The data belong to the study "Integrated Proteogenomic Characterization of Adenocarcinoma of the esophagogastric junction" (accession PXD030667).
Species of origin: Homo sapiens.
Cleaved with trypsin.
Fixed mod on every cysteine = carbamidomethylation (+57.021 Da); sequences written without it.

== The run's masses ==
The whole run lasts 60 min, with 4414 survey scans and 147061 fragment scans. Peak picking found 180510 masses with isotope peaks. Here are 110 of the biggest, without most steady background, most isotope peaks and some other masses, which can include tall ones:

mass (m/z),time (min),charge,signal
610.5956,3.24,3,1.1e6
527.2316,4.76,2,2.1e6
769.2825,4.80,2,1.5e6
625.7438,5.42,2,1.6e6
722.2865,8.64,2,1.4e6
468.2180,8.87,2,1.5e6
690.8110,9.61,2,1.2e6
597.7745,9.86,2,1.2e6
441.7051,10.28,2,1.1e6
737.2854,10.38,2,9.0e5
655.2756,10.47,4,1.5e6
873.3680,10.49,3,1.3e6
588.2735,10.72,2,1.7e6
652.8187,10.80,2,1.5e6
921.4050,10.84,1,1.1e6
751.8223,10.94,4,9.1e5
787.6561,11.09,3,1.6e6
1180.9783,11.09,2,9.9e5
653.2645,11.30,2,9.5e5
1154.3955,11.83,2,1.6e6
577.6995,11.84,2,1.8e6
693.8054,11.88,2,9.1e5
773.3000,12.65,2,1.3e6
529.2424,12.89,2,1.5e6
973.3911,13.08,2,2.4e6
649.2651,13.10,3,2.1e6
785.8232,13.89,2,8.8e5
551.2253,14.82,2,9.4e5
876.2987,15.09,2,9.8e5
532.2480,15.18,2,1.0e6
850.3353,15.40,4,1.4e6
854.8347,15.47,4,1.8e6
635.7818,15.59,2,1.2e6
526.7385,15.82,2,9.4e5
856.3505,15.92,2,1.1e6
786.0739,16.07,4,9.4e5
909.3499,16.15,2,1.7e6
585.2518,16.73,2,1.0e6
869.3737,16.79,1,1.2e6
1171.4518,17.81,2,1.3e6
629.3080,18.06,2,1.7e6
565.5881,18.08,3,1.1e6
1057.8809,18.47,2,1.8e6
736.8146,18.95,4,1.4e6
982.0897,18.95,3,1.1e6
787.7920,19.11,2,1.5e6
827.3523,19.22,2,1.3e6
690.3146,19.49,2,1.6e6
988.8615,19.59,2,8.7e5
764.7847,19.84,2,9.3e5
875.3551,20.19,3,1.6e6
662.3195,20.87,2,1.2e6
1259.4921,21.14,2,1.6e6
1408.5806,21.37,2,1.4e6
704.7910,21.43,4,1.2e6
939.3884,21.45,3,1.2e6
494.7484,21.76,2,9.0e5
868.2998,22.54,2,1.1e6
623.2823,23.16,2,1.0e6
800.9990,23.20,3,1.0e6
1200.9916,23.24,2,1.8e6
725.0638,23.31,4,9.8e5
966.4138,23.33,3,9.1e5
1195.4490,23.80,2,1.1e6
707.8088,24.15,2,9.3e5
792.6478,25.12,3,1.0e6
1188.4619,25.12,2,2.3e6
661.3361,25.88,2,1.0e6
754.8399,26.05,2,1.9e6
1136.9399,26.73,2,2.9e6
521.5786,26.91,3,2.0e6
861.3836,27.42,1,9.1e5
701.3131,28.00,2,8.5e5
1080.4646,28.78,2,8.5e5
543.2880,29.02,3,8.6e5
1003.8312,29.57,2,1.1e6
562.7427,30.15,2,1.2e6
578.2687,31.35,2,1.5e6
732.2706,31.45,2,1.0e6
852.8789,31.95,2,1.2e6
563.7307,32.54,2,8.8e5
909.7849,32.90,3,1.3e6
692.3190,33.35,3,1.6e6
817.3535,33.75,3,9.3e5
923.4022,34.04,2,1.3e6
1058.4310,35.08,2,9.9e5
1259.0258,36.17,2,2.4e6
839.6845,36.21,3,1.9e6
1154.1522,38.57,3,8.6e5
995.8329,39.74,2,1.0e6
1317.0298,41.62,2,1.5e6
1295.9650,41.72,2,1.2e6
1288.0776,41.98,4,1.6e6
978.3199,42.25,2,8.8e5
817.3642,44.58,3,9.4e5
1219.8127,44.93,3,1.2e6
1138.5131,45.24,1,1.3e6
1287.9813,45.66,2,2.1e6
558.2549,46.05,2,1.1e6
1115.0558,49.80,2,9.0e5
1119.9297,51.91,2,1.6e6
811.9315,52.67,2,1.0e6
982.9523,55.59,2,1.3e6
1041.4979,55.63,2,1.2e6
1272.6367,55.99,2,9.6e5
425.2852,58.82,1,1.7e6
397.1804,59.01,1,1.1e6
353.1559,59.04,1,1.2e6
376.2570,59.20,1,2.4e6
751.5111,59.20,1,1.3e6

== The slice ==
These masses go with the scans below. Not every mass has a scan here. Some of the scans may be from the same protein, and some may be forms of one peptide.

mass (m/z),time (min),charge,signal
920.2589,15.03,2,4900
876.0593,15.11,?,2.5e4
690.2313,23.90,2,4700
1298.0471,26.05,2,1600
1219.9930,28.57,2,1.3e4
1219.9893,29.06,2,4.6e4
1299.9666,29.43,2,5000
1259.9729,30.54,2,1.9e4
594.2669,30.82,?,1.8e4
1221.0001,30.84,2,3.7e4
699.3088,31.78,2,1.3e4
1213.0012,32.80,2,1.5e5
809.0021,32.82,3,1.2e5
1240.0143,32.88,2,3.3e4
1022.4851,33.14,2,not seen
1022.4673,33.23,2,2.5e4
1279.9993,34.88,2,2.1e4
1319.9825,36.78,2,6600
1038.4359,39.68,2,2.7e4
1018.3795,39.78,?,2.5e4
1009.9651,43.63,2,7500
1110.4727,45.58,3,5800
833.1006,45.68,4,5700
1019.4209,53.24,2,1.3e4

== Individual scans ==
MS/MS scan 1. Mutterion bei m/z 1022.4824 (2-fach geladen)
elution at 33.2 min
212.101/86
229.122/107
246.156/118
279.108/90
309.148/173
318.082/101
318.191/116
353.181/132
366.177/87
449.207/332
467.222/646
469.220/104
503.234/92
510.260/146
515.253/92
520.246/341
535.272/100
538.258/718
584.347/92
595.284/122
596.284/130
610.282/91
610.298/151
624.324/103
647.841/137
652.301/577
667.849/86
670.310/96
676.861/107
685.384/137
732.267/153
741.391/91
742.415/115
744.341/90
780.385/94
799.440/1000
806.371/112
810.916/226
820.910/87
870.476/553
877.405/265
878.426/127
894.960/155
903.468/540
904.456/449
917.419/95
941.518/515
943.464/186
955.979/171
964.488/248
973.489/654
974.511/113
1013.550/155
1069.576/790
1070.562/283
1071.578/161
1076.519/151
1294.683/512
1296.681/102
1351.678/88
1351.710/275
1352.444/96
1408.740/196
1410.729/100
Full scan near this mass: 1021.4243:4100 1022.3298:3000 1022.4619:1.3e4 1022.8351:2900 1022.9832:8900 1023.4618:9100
Peak identities:
212.101  internal GGP
246.156  y2
318.082  b3-H2O
366.177  b5-H3PO4
467.222  b6-H3PO4
538.258  b7-H3PO4
584.347  y6
595.284  b8-H3PO4
647.841  y16++
652.301  b9-H3PO4
667.849  y17-NH3++
732.267  b9-H2O
742.415  y8
799.440  y9
806.371  b11-H3PO4
810.916  y21-NH3++
870.476  y10
877.405  b12-H3PO4
894.960  y23-NH3++
903.468  y23++
941.518  y11
973.489  prec-H3PO4++
1069.576  y13
1076.519  b15-H3PO4
1294.683  y16
1351.710  y17
1408.740  y18
ID: AS[Phospho]PAGTAGGPGAGAAAGGTGPLAAR [high]
From: Transcription initiation factor TFIID subunit 10 (TAF10, Q12962)

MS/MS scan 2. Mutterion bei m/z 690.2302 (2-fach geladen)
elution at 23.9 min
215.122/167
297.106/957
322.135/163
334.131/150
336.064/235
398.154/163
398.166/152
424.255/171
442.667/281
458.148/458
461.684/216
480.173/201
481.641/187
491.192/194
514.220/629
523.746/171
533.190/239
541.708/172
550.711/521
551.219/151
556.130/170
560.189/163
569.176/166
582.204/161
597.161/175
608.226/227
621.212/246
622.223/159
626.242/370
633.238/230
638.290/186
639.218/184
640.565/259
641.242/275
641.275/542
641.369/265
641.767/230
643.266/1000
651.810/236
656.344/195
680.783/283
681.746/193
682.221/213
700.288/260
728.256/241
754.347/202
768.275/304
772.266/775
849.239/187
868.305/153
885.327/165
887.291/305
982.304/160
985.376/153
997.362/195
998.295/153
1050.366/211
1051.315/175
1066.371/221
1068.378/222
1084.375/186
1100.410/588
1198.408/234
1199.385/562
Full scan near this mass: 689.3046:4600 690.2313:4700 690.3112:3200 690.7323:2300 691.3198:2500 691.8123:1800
Peak identities:
297.106  y2
398.154  y3
514.220  b5
582.204  y5-H3PO4
626.242  b6-NH3
639.218  y6-H3PO4
641.242  prec-H3PO4++
643.266  b6
700.288  b7
768.275  y7-H3PO4
982.304  b9
985.376  b10-H3PO4
1051.315  y9
1068.378  y10-H3PO4
1100.410  b11-H3PO4
1198.408  b11
ID: NVDNAEGS[Phospho]DTDY [high]
From: Probable E3 ubiquitin-protein ligase HERC1 (HERC1, Q15751)

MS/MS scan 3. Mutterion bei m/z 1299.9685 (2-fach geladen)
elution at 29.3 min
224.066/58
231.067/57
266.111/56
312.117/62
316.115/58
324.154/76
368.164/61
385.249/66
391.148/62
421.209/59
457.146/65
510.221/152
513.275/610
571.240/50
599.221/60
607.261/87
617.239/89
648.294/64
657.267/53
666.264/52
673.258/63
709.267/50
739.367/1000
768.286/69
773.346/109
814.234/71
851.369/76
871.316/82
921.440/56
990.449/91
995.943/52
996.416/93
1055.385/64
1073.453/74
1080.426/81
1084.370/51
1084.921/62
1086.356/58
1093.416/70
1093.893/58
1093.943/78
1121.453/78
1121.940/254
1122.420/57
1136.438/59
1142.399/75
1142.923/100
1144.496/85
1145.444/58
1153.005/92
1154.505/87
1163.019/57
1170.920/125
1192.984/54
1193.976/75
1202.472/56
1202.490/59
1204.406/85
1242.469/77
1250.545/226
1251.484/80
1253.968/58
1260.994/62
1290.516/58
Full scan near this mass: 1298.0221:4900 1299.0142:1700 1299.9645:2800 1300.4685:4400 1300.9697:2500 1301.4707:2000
Peak identities:
316.115  b3
324.154  internal PEP
421.209  internal PEPP
510.221  b5
513.275  y5
607.261  b6
739.367  y7
773.346  b8-H3PO4
851.369  y8-NH3
871.316  b8
921.440  y9-H2O
1093.416  y21-H3PO4++
1093.893  y20++
1121.940  y22-H3PO4++
1122.420  b11-H2O
1142.399  y21++
1170.920  y22++
1290.516  y12-H3PO4
ID: EEGPPPPS[Phospho]PDGAS[Phospho]S[Phospho]DAEPEPPSGR [low]
From: Structural maintenance of chromosomes protein 4 (SMC4, Q9NTJ3), if the peptide is right

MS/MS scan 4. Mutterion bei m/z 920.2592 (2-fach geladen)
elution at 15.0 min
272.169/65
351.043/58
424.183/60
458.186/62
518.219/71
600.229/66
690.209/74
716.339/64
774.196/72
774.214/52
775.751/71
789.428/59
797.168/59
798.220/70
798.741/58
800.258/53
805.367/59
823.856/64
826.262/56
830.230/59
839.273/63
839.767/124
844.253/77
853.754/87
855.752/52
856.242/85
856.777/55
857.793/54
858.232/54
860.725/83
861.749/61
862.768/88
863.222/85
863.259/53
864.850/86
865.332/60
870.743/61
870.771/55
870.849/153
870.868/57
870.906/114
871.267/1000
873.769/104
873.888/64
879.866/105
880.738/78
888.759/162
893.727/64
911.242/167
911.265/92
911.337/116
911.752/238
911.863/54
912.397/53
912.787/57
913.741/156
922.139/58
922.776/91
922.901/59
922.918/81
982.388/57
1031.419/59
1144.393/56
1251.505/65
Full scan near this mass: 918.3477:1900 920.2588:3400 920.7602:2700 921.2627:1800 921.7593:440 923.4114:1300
Peak identities: -
ID: no reliable match

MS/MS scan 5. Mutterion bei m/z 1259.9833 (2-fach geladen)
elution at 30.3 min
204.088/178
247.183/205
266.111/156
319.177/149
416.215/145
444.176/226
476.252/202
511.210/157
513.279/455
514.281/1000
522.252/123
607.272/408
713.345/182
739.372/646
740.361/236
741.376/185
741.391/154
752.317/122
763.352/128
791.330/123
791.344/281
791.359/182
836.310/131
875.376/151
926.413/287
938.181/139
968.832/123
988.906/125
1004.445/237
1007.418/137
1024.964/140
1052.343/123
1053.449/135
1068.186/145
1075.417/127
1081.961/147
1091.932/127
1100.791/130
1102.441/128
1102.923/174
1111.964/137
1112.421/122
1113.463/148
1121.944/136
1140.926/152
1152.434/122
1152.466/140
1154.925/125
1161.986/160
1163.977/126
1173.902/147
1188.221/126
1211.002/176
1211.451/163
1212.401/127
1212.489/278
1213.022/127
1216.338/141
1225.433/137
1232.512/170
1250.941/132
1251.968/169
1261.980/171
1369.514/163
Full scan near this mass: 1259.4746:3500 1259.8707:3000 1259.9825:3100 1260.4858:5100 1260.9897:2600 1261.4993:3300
Peak identities:
319.177  y3
476.252  internal PPPPS
513.279  y5
607.272  b6
739.372  y7
791.359  b8
1053.449  y21-H3PO4++
1081.961  y22-H3PO4++
1102.441  y21++
1121.944  y22-H2O++
1211.002  prec-H3PO4++
ID: EEGPPPPSPDGAS[Phospho]S[Phospho]DAEPEPPSGR [low]; else EEGPPPPS[Phospho]PDGASS[Phospho]DAEPEPPSGR [very low]; else EEGPPPPS[Phospho]PDGAS[Phospho]SDAEPEPPSGR [very low]
The peaks do not settle the modification site.
From: Structural maintenance of chromosomes protein 4 (SMC4, Q9NTJ3)

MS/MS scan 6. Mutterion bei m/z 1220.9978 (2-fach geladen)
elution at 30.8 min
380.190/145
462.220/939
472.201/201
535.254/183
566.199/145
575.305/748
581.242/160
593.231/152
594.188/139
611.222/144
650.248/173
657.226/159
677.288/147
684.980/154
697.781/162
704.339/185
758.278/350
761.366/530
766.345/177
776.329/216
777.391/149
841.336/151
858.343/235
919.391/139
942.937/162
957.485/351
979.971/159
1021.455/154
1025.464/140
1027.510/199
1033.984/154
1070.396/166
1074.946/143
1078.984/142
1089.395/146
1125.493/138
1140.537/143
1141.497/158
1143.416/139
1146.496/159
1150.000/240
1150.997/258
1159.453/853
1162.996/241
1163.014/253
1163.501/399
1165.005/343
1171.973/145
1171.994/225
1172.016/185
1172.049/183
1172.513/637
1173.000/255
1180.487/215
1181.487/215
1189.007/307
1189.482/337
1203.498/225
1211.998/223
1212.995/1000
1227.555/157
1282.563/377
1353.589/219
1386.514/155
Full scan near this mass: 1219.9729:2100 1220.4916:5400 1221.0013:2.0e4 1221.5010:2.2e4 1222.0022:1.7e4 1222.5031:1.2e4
Peak identities:
462.220  y4
575.305  y5
593.231  b5-CH4SO
650.248  b12-H2O++
657.226  b5
677.288  y13++
704.339  y6
758.278  b6
761.366  y7
957.485  y9
1033.984  y20-H3PO4++
1070.396  b9-H2O
1159.453  b10
1172.016  prec-H3PO4++
1189.007  prec-CH4SO++
1211.998  prec-H2O++
1282.563  y12
1353.589  y13
1386.514  b13-H3PO4
ID: EM[Oxidation]EHNTVCAAGTS[Phospho]PVGEIGEEK [moderate]; else EM[Oxidation]EHNTVCAAGT[Phospho]SPVGEIGEEK [very low]
The peaks do not settle the modification site.
From: Protein SON (SON, P18583)

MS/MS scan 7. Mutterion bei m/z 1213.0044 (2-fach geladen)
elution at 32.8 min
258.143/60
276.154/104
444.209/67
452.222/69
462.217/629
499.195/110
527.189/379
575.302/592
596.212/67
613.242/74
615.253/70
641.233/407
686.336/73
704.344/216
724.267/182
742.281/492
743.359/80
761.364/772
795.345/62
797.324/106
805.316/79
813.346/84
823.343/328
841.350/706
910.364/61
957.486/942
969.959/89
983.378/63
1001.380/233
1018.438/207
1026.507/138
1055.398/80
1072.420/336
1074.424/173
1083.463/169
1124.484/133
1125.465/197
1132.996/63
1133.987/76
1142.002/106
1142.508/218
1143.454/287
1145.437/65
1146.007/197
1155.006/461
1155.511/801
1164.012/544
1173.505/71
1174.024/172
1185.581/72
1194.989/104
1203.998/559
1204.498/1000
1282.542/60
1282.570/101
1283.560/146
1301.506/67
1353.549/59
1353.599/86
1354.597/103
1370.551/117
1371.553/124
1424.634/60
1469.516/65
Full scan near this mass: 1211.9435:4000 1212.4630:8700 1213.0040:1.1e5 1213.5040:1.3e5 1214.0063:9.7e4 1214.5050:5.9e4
Peak identities:
258.143  y2-H2O
276.154  y2
444.209  y4-H2O
452.222  internal HNTV
462.217  y4
499.195  a4
527.189  b4
575.302  y5
613.242  a5
641.233  b5
686.336  y6-H2O
704.344  y6
724.267  b6-H2O
742.281  b6
743.359  y7-H2O
761.364  y7
823.343  b7-H2O
841.350  b7
957.486  y9
983.378  b8-H2O
1001.380  b8
1018.438  y19++
1026.507  y10-H3PO4
1055.398  b9-NH3
1072.420  b9
1124.484  y10
1143.454  b10
1164.012  prec-H3PO4++
1203.998  prec-H2O++
1204.498  prec-NH3++
1282.542  y12
1301.506  b12
1353.599  y13
1354.597  y13 13C
1370.551  b13-H3PO4
1371.553  b13-H3PO4 13C
1424.634  y14
ID: EMEHNTVCAAGTS[Phospho]PVGEIGEEK [very high]
From: Protein SON (SON, P18583)

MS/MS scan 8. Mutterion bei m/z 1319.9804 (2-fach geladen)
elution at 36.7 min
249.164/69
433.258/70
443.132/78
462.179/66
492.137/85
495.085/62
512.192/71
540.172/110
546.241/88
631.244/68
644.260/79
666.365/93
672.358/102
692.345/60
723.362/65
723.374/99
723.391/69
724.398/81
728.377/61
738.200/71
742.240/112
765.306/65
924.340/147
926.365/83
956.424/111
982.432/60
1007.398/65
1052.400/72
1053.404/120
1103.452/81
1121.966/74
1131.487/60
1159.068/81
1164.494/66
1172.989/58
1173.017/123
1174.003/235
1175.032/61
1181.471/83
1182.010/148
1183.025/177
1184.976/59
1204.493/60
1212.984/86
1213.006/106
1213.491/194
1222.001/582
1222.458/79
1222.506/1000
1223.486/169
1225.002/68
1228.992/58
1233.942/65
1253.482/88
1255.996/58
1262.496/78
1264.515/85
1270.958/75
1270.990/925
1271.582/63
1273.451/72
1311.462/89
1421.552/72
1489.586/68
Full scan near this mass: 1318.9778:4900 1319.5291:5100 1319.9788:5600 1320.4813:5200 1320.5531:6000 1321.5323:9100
Peak identities:
540.172  b4
644.260  b6-H3PO4
666.365  y6
723.374  y7
742.240  b6
924.340  b8-H3PO4
1052.400  b9-H3PO4
1270.990  prec-H3PO4++
1311.462  prec-NH3++
1489.586  y13
ID: S[Phospho]RSESDLS[Phospho]QPES[Phospho]DEEGYALSGR [low]; else SRS[Phospho]ESDLS[Phospho]QPES[Phospho]DEEGYALSGR [very low]; else SRSES[Phospho]DLS[Phospho]QPES[Phospho]DEEGYALSGR [very low]
The peaks do not settle the modification site.
From: Probable E3 ubiquitin-protein ligase HERC1 (HERC1, Q15751), if the peptide is right

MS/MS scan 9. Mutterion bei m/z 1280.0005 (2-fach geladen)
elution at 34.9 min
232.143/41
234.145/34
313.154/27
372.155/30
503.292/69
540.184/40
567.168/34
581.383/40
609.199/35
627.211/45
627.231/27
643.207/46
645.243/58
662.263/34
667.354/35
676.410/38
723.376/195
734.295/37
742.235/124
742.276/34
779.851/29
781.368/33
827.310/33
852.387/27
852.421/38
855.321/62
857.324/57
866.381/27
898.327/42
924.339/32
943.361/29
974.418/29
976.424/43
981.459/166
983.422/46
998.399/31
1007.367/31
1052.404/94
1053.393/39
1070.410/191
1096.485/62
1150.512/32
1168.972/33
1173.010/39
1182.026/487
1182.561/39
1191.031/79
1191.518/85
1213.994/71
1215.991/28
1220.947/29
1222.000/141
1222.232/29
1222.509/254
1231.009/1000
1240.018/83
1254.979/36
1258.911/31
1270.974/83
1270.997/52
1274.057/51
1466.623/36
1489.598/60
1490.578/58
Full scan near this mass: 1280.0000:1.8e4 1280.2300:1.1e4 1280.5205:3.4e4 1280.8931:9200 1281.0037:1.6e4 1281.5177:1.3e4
Peak identities:
232.143  y2
503.292  y5
540.184  b4
609.199  b5-H2O
627.211  b5
723.376  y7
742.235  b6
852.421  y8
855.321  b7
898.327  b16-H3PO4++
924.339  b8-H2O
981.459  y9
1052.404  b9-H2O
1053.393  b9-NH3
1070.410  b9
1096.485  y10
1231.009  prec-H3PO4++
1270.997  prec-H2O++
ID: SRS[Phospho]ESDLSQPES[Phospho]DEEGYALSGR [low]; else S[Phospho]RSESDLSQPES[Phospho]DEEGYALSGR [very low]; else SRSES[Phospho]DLSQPES[Phospho]DEEGYALSGR [very low]
The peaks do not settle the modification site.
From: Probable E3 ubiquitin-protein ligase HERC1 (HERC1, Q15751)

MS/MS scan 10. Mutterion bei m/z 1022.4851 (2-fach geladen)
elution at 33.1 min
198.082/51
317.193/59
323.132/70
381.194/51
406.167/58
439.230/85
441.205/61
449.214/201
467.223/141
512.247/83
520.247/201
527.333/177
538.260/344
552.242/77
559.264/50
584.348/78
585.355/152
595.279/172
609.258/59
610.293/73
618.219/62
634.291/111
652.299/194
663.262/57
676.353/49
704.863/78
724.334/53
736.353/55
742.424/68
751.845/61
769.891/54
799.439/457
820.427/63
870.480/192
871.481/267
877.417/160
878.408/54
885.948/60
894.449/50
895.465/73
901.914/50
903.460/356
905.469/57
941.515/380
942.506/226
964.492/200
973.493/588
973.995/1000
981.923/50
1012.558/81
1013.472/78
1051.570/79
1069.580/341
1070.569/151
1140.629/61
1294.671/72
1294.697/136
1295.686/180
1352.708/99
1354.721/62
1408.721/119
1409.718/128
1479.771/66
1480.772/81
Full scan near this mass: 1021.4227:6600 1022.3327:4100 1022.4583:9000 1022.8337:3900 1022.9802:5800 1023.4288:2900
Same precursor as scan 1 and at about the same time. Shared peaks include scan 1's y8, y9, y10, y11, y13, y16, y18 and y23++.
Peak identities:
317.193  y3
467.223  b6-H3PO4
527.333  y5
538.260  b7-H3PO4
584.348  y6
595.279  b8-H3PO4
618.219  b7-H2O
652.299  b9-H3PO4
676.353  y17++
704.863  y18++
742.424  y8
799.439  y9
870.480  y10
877.417  b12-H3PO4
894.449  y23-H2O++
903.460  y23++
941.515  y11
973.493  prec-H3PO4++
973.995  prec-H3PO4++ 13C
1012.558  y12
1013.472  prec-H2O++
1051.570  y13-H2O
1069.580  y13
1140.629  y14
1294.697  y16
1408.721  y18
1409.718  y18 13C
1479.771  y19
1480.772  y19 13C
ID: AS[Phospho]PAGTAGGPGAGAAAGGTGPLAAR [high]; else ASPAGT[Phospho]AGGPGAGAAAGGTGPLAAR [very low]
The peaks do not settle the modification site.
From: Transcription initiation factor TFIID subunit 10 (TAF10, Q12962)

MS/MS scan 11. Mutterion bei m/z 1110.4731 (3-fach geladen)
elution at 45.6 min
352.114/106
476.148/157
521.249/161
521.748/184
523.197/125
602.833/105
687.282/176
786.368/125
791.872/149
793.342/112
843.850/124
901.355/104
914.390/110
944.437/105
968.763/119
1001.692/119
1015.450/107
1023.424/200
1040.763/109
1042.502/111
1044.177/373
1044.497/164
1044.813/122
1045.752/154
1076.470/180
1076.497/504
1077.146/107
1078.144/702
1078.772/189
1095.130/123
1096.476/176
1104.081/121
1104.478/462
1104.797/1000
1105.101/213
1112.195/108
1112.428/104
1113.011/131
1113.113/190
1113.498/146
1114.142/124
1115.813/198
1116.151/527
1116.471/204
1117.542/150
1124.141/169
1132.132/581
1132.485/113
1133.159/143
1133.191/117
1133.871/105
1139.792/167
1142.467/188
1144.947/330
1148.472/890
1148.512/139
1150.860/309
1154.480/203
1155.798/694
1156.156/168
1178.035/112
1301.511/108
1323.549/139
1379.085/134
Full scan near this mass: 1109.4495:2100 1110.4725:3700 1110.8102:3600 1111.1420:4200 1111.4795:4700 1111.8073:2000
Peak identities:
521.249  y8++
521.748  y8++ 13C
687.282  b6
843.850  y13++
901.355  y14++
944.437  y7
1104.478  prec-H2O+++
1104.797  prec-NH3+++
1142.467  y18-H2O++
1144.947  b19++
ID: EDDDVIVNKPHVS[Phospho]DEEEEEPPFYHHPF [low]
From: Protein SON (SON, P18583), if the peptide is right

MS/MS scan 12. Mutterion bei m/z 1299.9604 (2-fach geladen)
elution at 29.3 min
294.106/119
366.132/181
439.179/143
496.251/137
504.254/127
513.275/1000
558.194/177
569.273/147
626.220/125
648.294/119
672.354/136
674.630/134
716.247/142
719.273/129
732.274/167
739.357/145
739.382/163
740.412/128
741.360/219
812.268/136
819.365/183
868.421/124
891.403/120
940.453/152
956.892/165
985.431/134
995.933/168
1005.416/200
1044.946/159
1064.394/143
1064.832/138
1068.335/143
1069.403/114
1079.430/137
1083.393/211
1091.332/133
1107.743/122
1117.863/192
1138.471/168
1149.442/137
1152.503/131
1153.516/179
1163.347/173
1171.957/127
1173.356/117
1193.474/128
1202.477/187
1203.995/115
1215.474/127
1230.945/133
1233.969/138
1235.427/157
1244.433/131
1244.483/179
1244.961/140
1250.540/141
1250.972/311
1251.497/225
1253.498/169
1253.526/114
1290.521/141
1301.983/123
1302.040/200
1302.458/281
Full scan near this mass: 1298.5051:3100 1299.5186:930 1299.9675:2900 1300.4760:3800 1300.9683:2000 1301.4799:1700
Peak identities:
496.251  y5-NH3
513.275  y5
739.382  y7
868.421  y8
985.431  b10-H3PO4
1083.393  b10
1193.474  b12-H2O
1235.427  y23++
1250.972  prec-H3PO4++
1290.521  y12-H3PO4
ID: EEGPPPPS[Phospho]PDGAS[Phospho]S[Phospho]DAEPEPPSGR [very low]
From: Structural maintenance of chromosomes protein 4 (SMC4, Q9NTJ3), if the peptide is right

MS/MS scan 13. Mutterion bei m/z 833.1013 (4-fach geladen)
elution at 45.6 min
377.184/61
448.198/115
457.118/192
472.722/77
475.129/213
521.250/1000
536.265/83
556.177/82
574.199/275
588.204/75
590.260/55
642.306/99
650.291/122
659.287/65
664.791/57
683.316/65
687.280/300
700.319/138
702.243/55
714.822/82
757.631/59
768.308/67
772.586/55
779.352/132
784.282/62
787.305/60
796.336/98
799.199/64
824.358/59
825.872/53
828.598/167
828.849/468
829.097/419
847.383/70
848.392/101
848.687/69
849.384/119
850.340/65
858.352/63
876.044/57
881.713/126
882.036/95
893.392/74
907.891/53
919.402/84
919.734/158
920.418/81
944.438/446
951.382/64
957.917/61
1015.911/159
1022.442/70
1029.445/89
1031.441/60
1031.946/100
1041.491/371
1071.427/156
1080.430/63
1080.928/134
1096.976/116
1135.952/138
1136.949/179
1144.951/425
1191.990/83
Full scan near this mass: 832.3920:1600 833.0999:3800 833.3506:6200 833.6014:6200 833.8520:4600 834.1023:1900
Peak identities:
448.198  internal FYH
457.118  b4-H2O
472.722  y7++
475.129  b4
521.250  y8++
574.199  b5
650.291  y10++
659.287  a6
687.280  b6
700.319  y5
828.598  prec-H2O++++
828.849  prec-NH3++++
829.097  prec-NH3++++ 13C
847.383  y6
848.687  y20+++
881.713  y21+++
919.402  y22+++
919.734  y22+++ 13C
944.438  y7
951.382  b16++
1015.911  b17++
1031.441  b18-H3PO4++
1031.946  b18-H3PO4++ 13C
1041.491  y8
1071.427  b18-H2O++
1080.430  b18++
1080.928  b18++ 13C
1135.952  b19-H2O++
1144.951  b19++
ID: EDDDVIVNKPHVS[Phospho]DEEEEEPPFYHHPF [high]
From: Protein SON (SON, P18583)

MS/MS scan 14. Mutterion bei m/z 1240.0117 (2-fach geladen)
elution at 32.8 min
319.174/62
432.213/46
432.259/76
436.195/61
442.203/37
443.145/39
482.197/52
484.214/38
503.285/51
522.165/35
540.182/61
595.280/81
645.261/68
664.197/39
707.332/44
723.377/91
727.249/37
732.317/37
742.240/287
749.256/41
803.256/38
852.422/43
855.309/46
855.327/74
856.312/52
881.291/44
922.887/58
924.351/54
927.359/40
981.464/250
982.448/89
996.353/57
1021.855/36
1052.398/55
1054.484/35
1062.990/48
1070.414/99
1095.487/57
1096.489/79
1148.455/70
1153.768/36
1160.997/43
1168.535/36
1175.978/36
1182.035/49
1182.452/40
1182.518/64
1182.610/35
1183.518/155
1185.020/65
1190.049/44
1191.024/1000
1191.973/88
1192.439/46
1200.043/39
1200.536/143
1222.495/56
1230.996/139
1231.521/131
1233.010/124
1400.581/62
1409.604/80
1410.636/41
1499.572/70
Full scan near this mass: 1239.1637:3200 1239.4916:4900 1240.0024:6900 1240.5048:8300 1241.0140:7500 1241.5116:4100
Peak identities:
319.174  y3
432.259  y4
442.203  b4-H3PO4
522.165  b4-H2O
540.182  b4
723.377  y7
742.240  b6
852.422  y8
855.327  b7
924.351  b8-H2O
981.464  y9
1052.398  b9-H2O
1070.414  b9
1096.489  y10
1183.518  y11
1191.024  prec-H3PO4++
1230.996  prec-H2O++
1400.581  b13-H3PO4
1409.604  y13
ID: SRS[Phospho]ESDLSQPESDEEGYALSGR [moderate]; else S[Phospho]RSESDLSQPESDEEGYALSGR [very low]; else SRSES[Phospho]DLSQPESDEEGYALSGR [very low]
The peaks do not settle the modification site.
From: Probable E3 ubiquitin-protein ligase HERC1 (HERC1, Q15751)

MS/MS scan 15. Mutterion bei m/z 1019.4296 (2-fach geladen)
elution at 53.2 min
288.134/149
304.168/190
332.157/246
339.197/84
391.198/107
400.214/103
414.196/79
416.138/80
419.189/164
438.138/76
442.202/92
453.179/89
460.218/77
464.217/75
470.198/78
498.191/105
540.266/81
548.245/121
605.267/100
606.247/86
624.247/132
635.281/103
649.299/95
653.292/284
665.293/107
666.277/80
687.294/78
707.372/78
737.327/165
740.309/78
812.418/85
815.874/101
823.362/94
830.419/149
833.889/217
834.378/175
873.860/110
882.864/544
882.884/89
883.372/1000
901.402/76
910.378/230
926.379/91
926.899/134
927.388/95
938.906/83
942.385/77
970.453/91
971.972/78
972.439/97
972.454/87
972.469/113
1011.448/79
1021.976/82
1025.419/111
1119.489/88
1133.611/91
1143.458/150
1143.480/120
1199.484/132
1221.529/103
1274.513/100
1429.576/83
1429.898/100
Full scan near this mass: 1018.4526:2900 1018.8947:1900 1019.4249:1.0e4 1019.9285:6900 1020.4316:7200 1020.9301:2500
Peak identities:
332.157  internal PAY
400.214  y4-H3PO4
419.189  internal SPAY
442.202  b4
464.217  y9-H3PO4++
498.191  y4
605.267  b5
653.292  internal PAYSFS
812.418  y8-H3PO4
823.362  y7
833.889  y16-H3PO4++
873.860  y16-H2O++
882.864  y16++
883.372  y16++ 13C
910.378  y8
926.379  y17++
970.453  prec-H3PO4++
1025.419  y9
1199.484  y11
ID: WSPAYSFSSDSPLDSS[Phospho]PK [moderate]; else WSPAYSFSSDSPLDS[Phospho]SPK [very low]
The peaks do not settle the modification site.
From: Diacylglycerol lipase-beta (DAGLB, Q8NCG7)

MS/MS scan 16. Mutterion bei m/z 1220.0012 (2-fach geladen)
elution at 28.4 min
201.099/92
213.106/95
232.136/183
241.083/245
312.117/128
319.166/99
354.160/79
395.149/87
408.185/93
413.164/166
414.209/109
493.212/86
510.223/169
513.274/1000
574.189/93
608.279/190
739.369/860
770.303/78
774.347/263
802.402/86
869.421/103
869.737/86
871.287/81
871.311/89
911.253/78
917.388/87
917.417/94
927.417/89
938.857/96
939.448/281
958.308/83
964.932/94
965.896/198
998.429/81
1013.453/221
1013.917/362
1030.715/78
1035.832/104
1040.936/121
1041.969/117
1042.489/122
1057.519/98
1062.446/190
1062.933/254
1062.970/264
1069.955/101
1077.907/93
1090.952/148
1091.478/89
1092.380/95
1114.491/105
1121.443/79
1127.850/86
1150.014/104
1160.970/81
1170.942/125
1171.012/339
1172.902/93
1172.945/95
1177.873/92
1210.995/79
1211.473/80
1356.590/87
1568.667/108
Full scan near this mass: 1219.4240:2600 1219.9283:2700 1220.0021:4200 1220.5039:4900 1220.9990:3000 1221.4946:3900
Peak identities:
232.136  y2
241.083  b2-H2O
319.166  y3
395.149  b4-H2O
413.164  b4
510.223  b5
513.274  y5
574.189  internal PPS[Phospho]PD
739.369  y7
871.311  b8
939.448  y9
964.932  y20-H3PO4++
1013.453  y21-H3PO4++
1013.917  y20++
1041.969  y22-H3PO4++
1062.446  y21++
1090.952  y22++
1171.012  prec-H3PO4++
1210.995  prec-H2O++
1211.473  b12
1356.590  y14
1568.667  y16
ID: EEGPPPPS[Phospho]PDGASSDAEPEPPSGR [high]
From: Structural maintenance of chromosomes protein 4 (SMC4, Q9NTJ3)

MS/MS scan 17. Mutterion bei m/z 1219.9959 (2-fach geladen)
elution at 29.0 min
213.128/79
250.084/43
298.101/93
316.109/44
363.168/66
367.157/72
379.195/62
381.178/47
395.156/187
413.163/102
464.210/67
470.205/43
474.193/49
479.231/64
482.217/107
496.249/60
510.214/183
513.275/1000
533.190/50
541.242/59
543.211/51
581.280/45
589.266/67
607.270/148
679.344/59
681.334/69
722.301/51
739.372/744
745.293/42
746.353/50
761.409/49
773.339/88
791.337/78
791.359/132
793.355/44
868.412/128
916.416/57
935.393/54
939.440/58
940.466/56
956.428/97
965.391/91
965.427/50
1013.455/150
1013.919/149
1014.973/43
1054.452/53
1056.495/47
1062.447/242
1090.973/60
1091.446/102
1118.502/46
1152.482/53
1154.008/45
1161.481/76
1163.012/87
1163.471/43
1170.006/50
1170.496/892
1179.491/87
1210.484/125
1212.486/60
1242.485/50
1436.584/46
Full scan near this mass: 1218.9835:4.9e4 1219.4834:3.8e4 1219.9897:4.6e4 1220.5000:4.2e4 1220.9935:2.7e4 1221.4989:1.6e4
Peak identities:
298.101  b3-H2O
316.109  b3
379.195  internal PPPS
381.178  internal EGPP
395.156  b4-H2O
413.163  b4
496.249  y5-NH3
510.214  b5
513.275  y5
589.266  b6-H2O
607.270  b6
739.372  y7
773.339  b8-H2O
791.359  b8
868.412  y8
916.416  y19-H3PO4++
939.440  y9
965.391  y19++
1013.455  y21-H3PO4++
1013.919  y20++
1062.447  y21++
1090.973  y22++
1436.584  y14
ID: EEGPPPPSPDGASS[Phospho]DAEPEPPSGR [low]; else EEGPPPPSPDGAS[Phospho]SDAEPEPPSGR [very low]; else EEGPPPPS[Phospho]PDGASSDAEPEPPSGR [very low]
The peaks do not settle the modification site.
From: Structural maintenance of chromosomes protein 4 (SMC4, Q9NTJ3)

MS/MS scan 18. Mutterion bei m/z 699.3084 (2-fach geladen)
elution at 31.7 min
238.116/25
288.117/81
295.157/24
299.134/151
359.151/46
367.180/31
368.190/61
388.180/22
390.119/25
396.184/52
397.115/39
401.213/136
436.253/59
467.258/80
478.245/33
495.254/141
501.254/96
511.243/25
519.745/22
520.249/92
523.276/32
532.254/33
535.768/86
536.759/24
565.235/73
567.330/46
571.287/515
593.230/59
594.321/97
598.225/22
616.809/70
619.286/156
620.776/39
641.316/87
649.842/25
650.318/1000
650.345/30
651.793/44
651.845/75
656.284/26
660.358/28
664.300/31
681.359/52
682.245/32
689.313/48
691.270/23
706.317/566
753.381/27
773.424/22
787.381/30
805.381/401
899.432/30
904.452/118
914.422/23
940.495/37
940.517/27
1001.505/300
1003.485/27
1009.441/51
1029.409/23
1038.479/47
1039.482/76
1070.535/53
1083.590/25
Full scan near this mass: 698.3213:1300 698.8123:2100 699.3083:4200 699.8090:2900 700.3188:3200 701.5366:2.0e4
Peak identities:
299.134  b4-H3PO4
396.184  b5-H3PO4
397.115  b4
401.213  y3
495.254  b6-H3PO4
501.254  y9++
532.254  y4
535.768  y10-H3PO4++
565.235  a6
571.287  y11-H3PO4++
593.230  b6
594.321  b7-H3PO4
619.286  y5
650.318  prec-H3PO4++
681.359  b8-H3PO4
706.317  y6
787.381  y7-H2O
805.381  y7
899.432  b10-H3PO4
904.452  y8
1001.505  y9
1070.535  y10-H3PO4
ID: SAAS[Phospho]PVVSSMPER [very high]
From: Protein SON (SON, P18583)

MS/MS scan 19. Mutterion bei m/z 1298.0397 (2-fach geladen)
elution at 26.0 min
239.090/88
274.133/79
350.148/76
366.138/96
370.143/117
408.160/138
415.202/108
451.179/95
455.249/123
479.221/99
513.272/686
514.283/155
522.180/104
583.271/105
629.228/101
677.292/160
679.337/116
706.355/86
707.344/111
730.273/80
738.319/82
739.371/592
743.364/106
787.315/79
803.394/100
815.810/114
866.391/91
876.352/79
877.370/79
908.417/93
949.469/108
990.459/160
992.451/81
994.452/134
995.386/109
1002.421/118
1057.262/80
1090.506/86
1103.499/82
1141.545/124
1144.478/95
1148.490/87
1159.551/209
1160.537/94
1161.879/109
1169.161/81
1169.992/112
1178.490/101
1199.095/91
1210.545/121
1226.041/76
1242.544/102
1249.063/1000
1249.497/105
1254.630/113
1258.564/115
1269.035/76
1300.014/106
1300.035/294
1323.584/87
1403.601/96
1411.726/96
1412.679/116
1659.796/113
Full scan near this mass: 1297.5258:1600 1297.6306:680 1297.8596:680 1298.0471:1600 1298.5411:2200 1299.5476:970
Peak identities:
415.202  b3
513.272  y5
739.371  y7
815.810  y16-H2O++
1141.545  b11-H2O
1159.551  b11
1210.545  y12-H3PO4
1249.063  prec-H3PO4++
ID: REEGPPPPSPDGASS[Phospho]DAEPEPPSGR [very low]; else REEGPPPPSPDGAS[Phospho]SDAEPEPPSGR [very low]; else REEGPPPPS[Phospho]PDGASSDAEPEPPSGR [very low]
The peaks do not settle the modification site.
From: Structural maintenance of chromosomes protein 4 (SMC4, Q9NTJ3), if the peptide is right

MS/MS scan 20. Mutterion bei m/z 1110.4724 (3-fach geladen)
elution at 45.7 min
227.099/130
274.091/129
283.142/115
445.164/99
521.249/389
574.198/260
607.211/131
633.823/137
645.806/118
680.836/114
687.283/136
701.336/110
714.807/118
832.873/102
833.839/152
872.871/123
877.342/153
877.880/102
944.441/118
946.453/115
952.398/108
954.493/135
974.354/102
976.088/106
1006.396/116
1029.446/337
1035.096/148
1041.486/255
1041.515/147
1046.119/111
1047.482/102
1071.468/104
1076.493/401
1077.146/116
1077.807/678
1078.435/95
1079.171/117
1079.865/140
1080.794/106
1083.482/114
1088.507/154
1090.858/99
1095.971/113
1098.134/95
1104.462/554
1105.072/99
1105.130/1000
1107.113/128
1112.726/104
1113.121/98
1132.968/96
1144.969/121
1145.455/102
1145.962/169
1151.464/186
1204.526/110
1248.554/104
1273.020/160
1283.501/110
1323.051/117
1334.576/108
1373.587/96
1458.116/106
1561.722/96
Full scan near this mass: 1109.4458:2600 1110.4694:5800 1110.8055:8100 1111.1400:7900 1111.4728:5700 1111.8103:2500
The same neutral mass as scan 13, at another charge and at about the same time. Shared peaks include scan 13's b5, b6, b19++, y7, y8 and y8++.
Peak identities:
521.249  y8++
574.198  b5
687.283  b6
714.807  y11++
877.880  b15-H2O++
944.441  y7
1041.486  y8
1077.807  prec-H3PO4+++
1095.971  b19-H3PO4++
1104.462  prec-H2O+++
1144.969  b19++
1151.464  y18++
ID: EDDDVIVNKPHVS[Phospho]DEEEEEPPFYHHPF [low]
From: Protein SON (SON, P18583), if the peptide is right

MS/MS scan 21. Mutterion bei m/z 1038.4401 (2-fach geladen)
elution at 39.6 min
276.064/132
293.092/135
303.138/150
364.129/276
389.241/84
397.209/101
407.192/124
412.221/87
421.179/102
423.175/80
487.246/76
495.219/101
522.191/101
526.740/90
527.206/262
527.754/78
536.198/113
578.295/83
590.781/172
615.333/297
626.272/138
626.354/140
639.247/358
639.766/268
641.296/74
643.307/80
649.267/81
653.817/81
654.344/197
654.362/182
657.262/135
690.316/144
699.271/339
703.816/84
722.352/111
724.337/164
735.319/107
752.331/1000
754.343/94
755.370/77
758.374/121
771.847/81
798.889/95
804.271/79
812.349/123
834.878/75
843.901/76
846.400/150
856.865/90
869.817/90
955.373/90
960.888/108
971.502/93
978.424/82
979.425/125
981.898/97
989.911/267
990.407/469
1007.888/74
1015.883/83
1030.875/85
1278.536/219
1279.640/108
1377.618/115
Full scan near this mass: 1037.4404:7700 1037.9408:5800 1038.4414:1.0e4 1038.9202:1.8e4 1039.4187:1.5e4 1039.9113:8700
Peak identities:
276.064  y2-NH3
293.092  y2
364.129  y3
397.209  internal LPEG
407.192  internal YTAA
423.175  b3
527.206  internal PEGQD
590.781  b11-H3PO4++
626.272  internal PEGQDV
639.247  b5
639.766  b11++
654.362  b6-H3PO4
699.271  y6
724.337  a6
735.319  b6-NH3
752.331  b6
812.349  b14-H2O++
856.865  b15++
978.424  b8
1278.536  b11
1279.640  b12-H3PO4
1377.618  b12
ID: RVS[Phospho]TDLPEGQDVYTAACN [moderate]; else RVST[Phospho]DLPEGQDVYTAACN [very low]
The peaks do not settle the modification site.
From: Probable E3 ubiquitin-protein ligase HERC1 (HERC1, Q15751)

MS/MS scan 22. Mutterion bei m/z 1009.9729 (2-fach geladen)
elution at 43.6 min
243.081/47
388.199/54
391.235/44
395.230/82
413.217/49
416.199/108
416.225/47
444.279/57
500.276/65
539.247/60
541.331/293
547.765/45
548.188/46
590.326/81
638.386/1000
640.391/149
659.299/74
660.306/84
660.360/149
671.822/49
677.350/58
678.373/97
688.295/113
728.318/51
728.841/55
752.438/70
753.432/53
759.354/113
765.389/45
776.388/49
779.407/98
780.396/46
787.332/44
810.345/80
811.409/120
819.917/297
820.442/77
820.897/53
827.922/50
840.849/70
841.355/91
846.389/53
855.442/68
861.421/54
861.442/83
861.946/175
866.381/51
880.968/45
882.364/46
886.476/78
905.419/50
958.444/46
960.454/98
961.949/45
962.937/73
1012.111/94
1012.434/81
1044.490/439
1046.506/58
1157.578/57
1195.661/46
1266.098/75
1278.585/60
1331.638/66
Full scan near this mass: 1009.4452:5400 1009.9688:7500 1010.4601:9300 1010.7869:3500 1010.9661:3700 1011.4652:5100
Peak identities:
395.230  internal PPIS
590.326  b6-H3PO4
660.306  a6
677.350  b7-H3PO4
688.295  b6
759.354  y7
811.409  y16-NH3++
819.917  y16++
846.389  y8
861.442  y17-H3PO4++
1044.490  y10
1157.578  y11
1331.638  y13
ID: AQT[Phospho]PPISSLPTSPSDEVGR [high]
From: Probable E3 ubiquitin-protein ligase HERC1 (HERC1, Q15751)

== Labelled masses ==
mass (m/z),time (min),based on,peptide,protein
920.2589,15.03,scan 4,unknown,-
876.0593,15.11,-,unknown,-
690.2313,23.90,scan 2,NVDNAEGS[Phospho]DTDY,HERC1
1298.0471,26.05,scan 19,REEGPPPPSPDGASS[Phospho]DAEPEPPSGR (only a guess),"SMC4, if the peptide is right"
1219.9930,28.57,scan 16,EEGPPPPS[Phospho]PDGASSDAEPEPPSGR,SMC4
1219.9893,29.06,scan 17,EEGPPPPSPDGASS[Phospho]DAEPEPPSGR (site uncertain),SMC4
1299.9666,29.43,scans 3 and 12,EEGPPPPS[Phospho]PDGAS[Phospho]S[Phospho]DAEPEPPSGR (uncertain),"SMC4, if the peptide is right"
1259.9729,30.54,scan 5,EEGPPPPSPDGAS[Phospho]S[Phospho]DAEPEPPSGR (site uncertain),SMC4
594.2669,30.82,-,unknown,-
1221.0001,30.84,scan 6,EM[Oxidation]EHNTVCAAGTS[Phospho]PVGEIGEEK (site uncertain),SON
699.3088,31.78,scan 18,SAAS[Phospho]PVVSSMPER,SON
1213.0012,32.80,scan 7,EMEHNTVCAAGTS[Phospho]PVGEIGEEK,SON
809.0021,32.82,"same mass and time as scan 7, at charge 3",EMEHNTVCAAGTS[Phospho]PVGEIGEEK,SON
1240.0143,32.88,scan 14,SRS[Phospho]ESDLSQPESDEEGYALSGR (site uncertain),HERC1
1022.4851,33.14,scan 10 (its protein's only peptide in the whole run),AS[Phospho]PAGTAGGPGAGAAAGGTGPLAAR (site uncertain),TAF10 (rests on one peptide)
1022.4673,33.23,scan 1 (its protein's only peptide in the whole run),AS[Phospho]PAGTAGGPGAGAAAGGTGPLAAR,TAF10 (rests on one peptide)
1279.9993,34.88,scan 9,SRS[Phospho]ESDLSQPES[Phospho]DEEGYALSGR (site uncertain),HERC1
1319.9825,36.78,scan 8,S[Phospho]RSESDLS[Phospho]QPES[Phospho]DEEGYALSGR (only a guess),"HERC1, if the peptide is right"
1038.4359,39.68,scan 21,RVS[Phospho]TDLPEGQDVYTAACN (site uncertain),HERC1
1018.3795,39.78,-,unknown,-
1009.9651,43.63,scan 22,AQT[Phospho]PPISSLPTSPSDEVGR,HERC1
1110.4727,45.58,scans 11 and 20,EDDDVIVNKPHVS[Phospho]DEEEEEPPFYHHPF (uncertain),"SON, if the peptide is right"
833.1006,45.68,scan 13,EDDDVIVNKPHVS[Phospho]DEEEEEPPFYHHPF,SON
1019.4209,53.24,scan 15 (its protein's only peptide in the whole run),WSPAYSFSSDSPLDSS[Phospho]PK (site uncertain),DAGLB (rests on one peptide)

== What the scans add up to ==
- Scans 2, 9, 14, 21 and 22: 4 peptides of Probable E3 ubiquitin-protein ligase HERC1 (HERC1, Q15751). These scans cover residues 1426-1443, 1510-1531, 2699-2717 and 4850-4861 of its 4861 residues. Scan 8 may belong here too.
- Scans 6, 7, 13 and 18: 3 peptides of Protein SON (SON, P18583). These scans cover residues 1544-1565, 1766-1778 and 2117-2143 of its 2426 residues. Scans 11 and 20 may belong here too.